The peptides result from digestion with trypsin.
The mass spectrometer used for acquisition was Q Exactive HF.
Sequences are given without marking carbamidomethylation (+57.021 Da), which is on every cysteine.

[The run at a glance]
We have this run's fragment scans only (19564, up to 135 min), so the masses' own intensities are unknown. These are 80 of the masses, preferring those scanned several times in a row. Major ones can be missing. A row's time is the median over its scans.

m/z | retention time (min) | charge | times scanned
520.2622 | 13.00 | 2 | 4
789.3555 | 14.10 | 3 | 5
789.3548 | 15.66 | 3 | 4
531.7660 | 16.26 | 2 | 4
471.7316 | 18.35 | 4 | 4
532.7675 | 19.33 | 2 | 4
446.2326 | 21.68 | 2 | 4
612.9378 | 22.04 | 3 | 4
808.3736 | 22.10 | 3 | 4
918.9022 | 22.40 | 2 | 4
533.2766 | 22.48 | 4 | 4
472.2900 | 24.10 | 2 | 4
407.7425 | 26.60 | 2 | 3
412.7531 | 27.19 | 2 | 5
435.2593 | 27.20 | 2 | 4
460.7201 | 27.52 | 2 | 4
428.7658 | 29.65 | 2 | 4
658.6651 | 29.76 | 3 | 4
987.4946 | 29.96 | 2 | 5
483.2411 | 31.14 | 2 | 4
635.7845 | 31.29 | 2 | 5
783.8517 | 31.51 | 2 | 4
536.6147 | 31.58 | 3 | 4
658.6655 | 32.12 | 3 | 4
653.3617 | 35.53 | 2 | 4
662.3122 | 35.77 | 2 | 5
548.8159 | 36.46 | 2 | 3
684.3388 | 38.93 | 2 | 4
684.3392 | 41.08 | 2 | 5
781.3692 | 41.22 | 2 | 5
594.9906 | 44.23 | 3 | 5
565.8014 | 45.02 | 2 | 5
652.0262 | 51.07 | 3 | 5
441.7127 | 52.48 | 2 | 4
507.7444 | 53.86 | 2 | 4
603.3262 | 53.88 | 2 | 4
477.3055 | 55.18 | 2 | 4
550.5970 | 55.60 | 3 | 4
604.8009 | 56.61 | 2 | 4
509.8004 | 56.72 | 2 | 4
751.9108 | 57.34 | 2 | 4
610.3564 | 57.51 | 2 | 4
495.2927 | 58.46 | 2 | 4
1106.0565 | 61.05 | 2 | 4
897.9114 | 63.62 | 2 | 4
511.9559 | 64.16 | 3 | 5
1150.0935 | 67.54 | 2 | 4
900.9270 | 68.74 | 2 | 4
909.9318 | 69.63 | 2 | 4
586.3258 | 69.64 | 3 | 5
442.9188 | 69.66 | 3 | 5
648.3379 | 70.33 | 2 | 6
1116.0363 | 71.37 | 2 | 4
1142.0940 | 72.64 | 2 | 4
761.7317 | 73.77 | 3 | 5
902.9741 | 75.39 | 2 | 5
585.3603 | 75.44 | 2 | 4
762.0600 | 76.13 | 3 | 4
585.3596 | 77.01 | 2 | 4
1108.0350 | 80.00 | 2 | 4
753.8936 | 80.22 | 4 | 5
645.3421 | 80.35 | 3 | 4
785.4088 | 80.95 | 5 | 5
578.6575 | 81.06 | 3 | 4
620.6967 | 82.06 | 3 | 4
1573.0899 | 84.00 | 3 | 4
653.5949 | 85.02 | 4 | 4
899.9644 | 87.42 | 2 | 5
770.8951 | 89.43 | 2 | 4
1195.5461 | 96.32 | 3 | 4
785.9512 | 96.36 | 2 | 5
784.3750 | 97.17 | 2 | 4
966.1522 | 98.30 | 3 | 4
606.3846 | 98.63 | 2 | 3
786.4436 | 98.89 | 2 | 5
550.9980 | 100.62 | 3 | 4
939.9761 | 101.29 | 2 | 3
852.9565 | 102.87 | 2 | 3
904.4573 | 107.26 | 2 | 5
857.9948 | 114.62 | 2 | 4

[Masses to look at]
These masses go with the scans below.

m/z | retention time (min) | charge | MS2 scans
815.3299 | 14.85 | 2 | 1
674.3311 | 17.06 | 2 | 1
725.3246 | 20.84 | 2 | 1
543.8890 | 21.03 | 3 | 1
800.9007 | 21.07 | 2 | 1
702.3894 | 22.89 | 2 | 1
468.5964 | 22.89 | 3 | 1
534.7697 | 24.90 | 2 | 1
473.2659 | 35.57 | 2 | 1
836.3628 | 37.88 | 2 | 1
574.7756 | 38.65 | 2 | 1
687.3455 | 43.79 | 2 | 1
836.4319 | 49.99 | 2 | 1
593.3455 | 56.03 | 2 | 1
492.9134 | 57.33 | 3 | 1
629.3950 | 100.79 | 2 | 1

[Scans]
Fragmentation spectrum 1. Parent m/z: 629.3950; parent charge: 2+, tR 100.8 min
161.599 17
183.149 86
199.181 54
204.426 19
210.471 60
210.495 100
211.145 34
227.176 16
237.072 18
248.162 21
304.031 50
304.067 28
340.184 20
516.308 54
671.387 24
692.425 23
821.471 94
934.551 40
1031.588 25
Possible sequences:
- LLPIEFLALTK: 99%
Assignments:
  248.162 y2
  692.425 y6
  821.471 y7
  934.551 y8
  1031.588 y9
  516.308 y9++
  227.176 b2
  199.181 a2
  340.184 int PIE

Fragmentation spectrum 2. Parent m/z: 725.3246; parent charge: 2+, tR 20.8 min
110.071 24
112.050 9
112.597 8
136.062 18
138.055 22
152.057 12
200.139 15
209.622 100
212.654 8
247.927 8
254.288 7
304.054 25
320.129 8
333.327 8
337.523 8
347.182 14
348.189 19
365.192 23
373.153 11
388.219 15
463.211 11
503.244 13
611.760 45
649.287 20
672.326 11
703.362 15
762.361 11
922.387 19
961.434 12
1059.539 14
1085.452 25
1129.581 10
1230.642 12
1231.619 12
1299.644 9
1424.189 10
Possible sequences:
- NIHYCIADDGSGK: 99%
Assignments:
  348.189 y4
  463.211 y5
  649.287 y7
  762.361 y8
  922.387 y9
  1085.452 y10
  611.760 y11++
  365.192 b3
  347.182 b3-H2O
  200.139 a2
  110.071 immonium H

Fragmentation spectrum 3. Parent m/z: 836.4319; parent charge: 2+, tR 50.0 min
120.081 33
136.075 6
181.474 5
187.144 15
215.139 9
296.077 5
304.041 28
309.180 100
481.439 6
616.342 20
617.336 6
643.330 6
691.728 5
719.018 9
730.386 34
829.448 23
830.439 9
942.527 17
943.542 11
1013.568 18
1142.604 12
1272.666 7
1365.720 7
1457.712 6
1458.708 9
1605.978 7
Possible sequences: no confident match

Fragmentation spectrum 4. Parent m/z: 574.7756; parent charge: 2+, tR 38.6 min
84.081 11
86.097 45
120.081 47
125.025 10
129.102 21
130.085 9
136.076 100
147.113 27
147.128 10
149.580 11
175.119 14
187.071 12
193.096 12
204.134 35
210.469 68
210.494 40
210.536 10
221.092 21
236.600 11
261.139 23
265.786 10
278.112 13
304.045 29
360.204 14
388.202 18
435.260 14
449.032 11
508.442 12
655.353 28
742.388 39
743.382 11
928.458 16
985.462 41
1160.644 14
Possible sequences:
- YGGESYAFVR: 90%
Assignments:
  175.119 y1
  655.353 y5
  742.388 y6
  928.458 y8
  985.462 y9
  221.092 b2
  278.112 b3
  193.096 a2
  187.071 int GE
  120.081 immonium F
  136.076 immonium Y

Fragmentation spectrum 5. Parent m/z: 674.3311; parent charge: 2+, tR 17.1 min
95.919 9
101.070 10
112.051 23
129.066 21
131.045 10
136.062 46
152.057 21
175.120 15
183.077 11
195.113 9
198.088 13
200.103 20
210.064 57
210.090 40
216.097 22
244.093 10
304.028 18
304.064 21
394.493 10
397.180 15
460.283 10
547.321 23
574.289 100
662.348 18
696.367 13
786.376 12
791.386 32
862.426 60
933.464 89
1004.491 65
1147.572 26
Possible sequences:
- AGSQAAAEDSLATR: 99%
Assignments:
  175.120 y1
  460.283 y4
  547.321 y5
  662.348 y6
  791.386 y7
  862.426 y8
  933.464 y9
  1004.491 y10
  129.066 b2
  216.097 b3
  198.088 b3-H2O
  397.180 b5-H2O
  101.070 a2
  200.103 int QA

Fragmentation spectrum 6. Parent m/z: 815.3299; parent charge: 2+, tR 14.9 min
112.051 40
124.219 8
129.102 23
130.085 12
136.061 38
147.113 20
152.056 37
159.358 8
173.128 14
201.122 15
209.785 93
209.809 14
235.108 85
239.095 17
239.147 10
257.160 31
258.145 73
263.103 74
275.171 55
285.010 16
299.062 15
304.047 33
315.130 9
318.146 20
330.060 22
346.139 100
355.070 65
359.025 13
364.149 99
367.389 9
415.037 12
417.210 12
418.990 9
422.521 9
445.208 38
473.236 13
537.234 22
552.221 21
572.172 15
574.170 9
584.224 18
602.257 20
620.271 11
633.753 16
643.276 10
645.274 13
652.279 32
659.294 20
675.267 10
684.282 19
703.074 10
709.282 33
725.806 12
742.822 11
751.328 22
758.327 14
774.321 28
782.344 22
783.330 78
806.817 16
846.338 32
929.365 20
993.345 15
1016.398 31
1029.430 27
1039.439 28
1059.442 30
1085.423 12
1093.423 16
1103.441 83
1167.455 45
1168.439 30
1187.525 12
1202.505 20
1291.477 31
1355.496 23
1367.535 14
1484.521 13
Possible sequences:
- DFTVSSM[Oxidation]HGDM[Oxidation]DQK: 99%
Assignments:
  147.113 y1
  275.171 y2
  537.234 y4
  709.282 y6
  846.338 y7
  584.224 y10++
  633.753 y11++
  684.282 y12++
  263.103 b2
  364.149 b3
  1093.423 b10
  1355.496 b12
  129.102 y1-H2O
  130.085 y1-NH3
  257.160 y2-H2O
  258.145 y2-NH3
  473.236 y4-CH4SO
  782.344 y7-CH4SO
  1103.441 y10-CH4SO
  552.221 y10-CH4SO++
  1202.505 y11-CH4SO
  652.279 y12-CH4SO++
  346.139 b3-H2O
  445.208 b4-H2O
  1029.430 b10-CH4SO
  235.108 a2
  783.330 parent-CH4SO++
  806.817 parent-NH3++

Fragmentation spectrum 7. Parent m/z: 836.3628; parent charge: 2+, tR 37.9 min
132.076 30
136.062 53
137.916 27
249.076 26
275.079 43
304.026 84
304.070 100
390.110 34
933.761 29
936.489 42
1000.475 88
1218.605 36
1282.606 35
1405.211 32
Possible sequences:
- NCDPNAPLM[Oxidation]M[Oxidation]YVSK: 60%
Assignments:
  1000.475 y8
  1282.606 y11
  275.079 b2
  390.110 b3
  936.489 y8-CH4SO

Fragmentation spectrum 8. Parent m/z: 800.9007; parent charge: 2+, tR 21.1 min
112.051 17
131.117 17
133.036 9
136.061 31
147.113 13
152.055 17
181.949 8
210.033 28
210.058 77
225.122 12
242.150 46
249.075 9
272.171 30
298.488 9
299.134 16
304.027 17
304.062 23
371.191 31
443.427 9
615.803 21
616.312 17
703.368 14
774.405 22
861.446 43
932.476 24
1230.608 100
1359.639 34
Possible sequences:
- LQEPSNASASSSAVPR: 90%
Assignments:
  272.171 y2
  703.368 y7
  774.405 y8
  861.446 y9
  932.476 y10
  1230.608 y13
  615.803 y13++
  1359.639 y14
  242.150 b2
  371.191 b3
  225.122 b2-NH3
  299.134 int PSN

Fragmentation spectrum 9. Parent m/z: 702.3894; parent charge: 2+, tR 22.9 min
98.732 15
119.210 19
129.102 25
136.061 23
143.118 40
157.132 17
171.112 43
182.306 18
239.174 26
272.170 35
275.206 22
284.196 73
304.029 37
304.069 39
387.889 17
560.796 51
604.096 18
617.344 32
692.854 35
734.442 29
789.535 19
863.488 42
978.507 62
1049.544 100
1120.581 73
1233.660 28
Possible sequences:
- GILAADESTGTIKK: 99%
Assignments:
  275.206 y2
  734.442 y7
  863.488 y8
  978.507 y9
  1049.544 y10
  1120.581 y11
  560.796 y11++
  1233.660 y12
  617.344 y12++
  171.112 b2
  284.196 b3
  129.102 y1-H2O
  143.118 a2

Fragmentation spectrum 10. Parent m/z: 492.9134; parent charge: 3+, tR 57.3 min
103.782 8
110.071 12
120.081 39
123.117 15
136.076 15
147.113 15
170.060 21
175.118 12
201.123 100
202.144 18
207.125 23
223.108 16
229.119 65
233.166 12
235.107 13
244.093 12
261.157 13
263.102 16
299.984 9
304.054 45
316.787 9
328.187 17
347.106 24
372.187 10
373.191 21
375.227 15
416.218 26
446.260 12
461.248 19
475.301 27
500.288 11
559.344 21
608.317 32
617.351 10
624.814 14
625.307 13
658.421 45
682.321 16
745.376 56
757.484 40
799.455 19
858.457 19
Possible sequences:
- IDFDQIHFGQTR: 99%
Assignments:
  175.118 y1
  461.248 y4
  608.317 y5
  745.376 y6
  373.191 y6++
  858.457 y7
  624.814 y10++
  682.321 y11++
  229.119 b2
  201.123 a2
  235.107 int DF-CO
  244.093 int DQ
  263.102 int DF
  110.071 immonium H
  120.081 immonium F
Further peaks fit a co-eluting peptide: DLVVLAVEK, 2+, precursor 493.30. Ions: y1 147.113, b3 328.187, y3 375.227, y4 446.260, y5 559.344, y7 757.484

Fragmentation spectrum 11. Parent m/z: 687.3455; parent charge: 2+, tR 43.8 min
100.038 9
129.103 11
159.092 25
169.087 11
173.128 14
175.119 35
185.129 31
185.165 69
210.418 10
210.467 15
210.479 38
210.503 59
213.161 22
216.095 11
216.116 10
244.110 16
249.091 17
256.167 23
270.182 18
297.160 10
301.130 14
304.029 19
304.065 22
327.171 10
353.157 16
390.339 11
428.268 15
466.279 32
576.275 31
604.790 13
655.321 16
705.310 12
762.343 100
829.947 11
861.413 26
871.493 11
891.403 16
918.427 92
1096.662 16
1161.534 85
Possible sequences:
- LVGWGVGESAQDR: 99%
Assignments:
  175.119 y1
  576.275 y5
  705.310 y6
  353.157 y6++
  762.343 y7
  861.413 y8
  918.427 y9
  1161.534 y11
  213.161 b2
  270.182 b3
  185.165 a2
  216.116 int GW-CO
  244.110 int GW
  301.130 int GWG
  159.092 immonium W

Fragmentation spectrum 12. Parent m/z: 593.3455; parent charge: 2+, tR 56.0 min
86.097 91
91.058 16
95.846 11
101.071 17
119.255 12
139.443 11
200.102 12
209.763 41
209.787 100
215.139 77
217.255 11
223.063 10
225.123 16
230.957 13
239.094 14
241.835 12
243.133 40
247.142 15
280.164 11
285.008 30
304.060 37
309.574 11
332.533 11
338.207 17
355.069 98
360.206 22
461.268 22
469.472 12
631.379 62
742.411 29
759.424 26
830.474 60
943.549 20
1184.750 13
Possible sequences:
- ELLAQGLSNLK: 99%
Assignments:
  461.268 y4
  631.379 y6
  759.424 y7
  830.474 y8
  943.549 y9
  243.133 b2
  742.411 y7-NH3
  225.123 b2-H2O
  338.207 b3-H2O
  215.139 a2
  200.102 int AQ
  86.097 immonium L/I
  101.071 immonium Q

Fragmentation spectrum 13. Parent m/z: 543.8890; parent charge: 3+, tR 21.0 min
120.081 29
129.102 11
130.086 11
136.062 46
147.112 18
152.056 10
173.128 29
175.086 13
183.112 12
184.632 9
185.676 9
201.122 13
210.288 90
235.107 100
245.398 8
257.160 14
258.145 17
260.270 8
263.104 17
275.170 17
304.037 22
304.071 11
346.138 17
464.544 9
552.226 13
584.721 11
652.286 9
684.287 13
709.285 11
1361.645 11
The same neutral mass as scan 6, in a different charge state, but 6 min later. The peaks in common include scan 6's b2, y1, y2, y6 and y12++.
Possible sequences:
- DFTVSSM[Oxidation]HGDM[Oxidation]DQK: 90%
Assignments:
  147.112 y1
  275.170 y2
  709.285 y6
  684.287 y12++
  263.104 b2
  129.102 y1-H2O
  130.086 y1-NH3
  257.160 y2-H2O
  258.145 y2-NH3
  652.286 y12-CH4SO++
  346.138 b3-H2O
  235.107 a2
  173.128 int TV-CO
  183.112 int TV-H2O
  201.122 int TV
  120.081 immonium F

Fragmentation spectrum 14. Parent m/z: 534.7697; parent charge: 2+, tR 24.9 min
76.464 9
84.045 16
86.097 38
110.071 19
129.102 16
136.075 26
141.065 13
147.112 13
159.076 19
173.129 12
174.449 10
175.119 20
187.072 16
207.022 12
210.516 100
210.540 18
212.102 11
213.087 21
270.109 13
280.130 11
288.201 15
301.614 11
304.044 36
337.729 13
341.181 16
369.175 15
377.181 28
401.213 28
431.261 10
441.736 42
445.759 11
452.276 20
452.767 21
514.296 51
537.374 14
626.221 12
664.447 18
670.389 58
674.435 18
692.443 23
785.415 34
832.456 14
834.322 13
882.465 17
Possible sequences:
- GEPDGVLPER: 99%
Assignments:
  175.119 y1
  401.213 y3
  514.296 y4
  670.389 y6
  785.415 y7
  882.465 y8
  441.736 y8++
  187.072 b2
  159.076 a2
  270.109 int PDG
  369.175 int PDGV
  84.045 immonium E-H2O
  86.097 immonium L/I

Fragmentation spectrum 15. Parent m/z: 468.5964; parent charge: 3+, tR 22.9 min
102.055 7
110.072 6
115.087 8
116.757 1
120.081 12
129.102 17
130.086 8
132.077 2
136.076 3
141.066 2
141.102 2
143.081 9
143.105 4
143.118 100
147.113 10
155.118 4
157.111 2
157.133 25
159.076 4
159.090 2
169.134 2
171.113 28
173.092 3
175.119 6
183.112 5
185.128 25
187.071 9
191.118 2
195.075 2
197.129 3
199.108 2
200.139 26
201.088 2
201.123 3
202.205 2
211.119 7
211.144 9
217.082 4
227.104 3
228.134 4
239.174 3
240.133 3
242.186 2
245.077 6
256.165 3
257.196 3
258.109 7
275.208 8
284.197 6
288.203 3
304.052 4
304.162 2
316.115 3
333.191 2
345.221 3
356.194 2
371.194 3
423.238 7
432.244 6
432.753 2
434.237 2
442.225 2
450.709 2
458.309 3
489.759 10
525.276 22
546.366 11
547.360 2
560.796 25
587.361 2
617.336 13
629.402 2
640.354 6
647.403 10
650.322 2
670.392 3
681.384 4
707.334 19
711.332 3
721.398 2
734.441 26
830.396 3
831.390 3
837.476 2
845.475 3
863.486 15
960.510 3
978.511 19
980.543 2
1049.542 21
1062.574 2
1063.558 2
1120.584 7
Same neutral mass as scan 9, in a different charge state and at about the same time. Recurring here: that scan's y2, y7, y8, y9, y10, y11, y11++ and y12++.
Possible sequences:
- GILAADESTGTIKK: 99%
Assignments:
  147.113 y1
  275.208 y2
  546.366 y5
  647.403 y6
  734.441 y7
  863.486 y8
  432.244 y8++
  978.511 y9
  489.759 y9++
  1049.542 y10
  525.276 y10++
  1120.584 y11
  560.796 y11++
  617.336 y12++
  171.113 b2
  284.197 b3
  129.102 y1-H2O
  130.086 y1-NH3
  257.196 y2-H2O
  629.402 y6-H2O
  845.475 y8-H2O
  423.238 y8-H2O++
  143.118 a2
  115.087 int AA-CO
  141.066 int TG-H2O
  143.081 int AA
  157.133 int LA-CO
  159.076 int TG
  185.128 int LA
  187.071 int AD
  217.082 int ES
  242.186 int IK
  245.077 int DE
  256.165 int LAA
  258.109 int AAD
  316.115 int ADE
  371.194 int LAAD
  102.055 immonium E

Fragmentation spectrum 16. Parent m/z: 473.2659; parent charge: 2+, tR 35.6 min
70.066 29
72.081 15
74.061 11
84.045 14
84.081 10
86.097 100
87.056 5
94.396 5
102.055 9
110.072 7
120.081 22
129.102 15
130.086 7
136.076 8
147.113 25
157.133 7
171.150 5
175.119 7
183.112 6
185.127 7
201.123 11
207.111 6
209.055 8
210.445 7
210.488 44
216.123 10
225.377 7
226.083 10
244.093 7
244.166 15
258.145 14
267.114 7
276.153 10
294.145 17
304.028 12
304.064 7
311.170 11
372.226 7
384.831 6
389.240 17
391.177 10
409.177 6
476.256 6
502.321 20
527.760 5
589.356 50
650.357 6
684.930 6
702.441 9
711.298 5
Possible sequences:
- ENISLLEK: 99%
Assignments:
  147.113 y1
  276.153 y2
  389.240 y3
  502.321 y4
  589.356 y5
  702.441 y6
  244.093 b2
  129.102 y1-H2O
  130.086 y1-NH3
  258.145 y2-H2O
  226.083 b2-H2O
  102.055 a1
  183.112 int IS-H2O
  201.123 int IS
  84.045 immonium E-H2O
  84.081 immonium K-NH3
  86.097 immonium L/I
  87.056 immonium N

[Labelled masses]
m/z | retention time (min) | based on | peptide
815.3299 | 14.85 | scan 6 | DFTVSSM[Oxidation]HGDM[Oxidation]DQK
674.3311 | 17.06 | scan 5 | AGSQAAAEDSLATR
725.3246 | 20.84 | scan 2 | NIHYCIADDGSGK
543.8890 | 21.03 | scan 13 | DFTVSSM[Oxidation]HGDM[Oxidation]DQK
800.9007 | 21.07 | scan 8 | LQEPSNASASSSAVPR
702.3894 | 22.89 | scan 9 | GILAADESTGTIKK
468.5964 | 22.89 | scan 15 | GILAADESTGTIKK
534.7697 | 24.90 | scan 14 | GEPDGVLPER
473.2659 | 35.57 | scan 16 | ENISLLEK
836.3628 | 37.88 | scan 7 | NCDPNAPLM[Oxidation]M[Oxidation]YVSK (uncertain)
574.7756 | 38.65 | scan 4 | YGGESYAFVR
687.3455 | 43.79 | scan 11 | LVGWGVGESAQDR
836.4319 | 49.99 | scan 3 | not assigned
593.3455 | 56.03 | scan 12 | ELLAQGLSNLK
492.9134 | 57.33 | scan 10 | IDFDQIHFGQTR
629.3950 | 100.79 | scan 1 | LLPIEFLALTK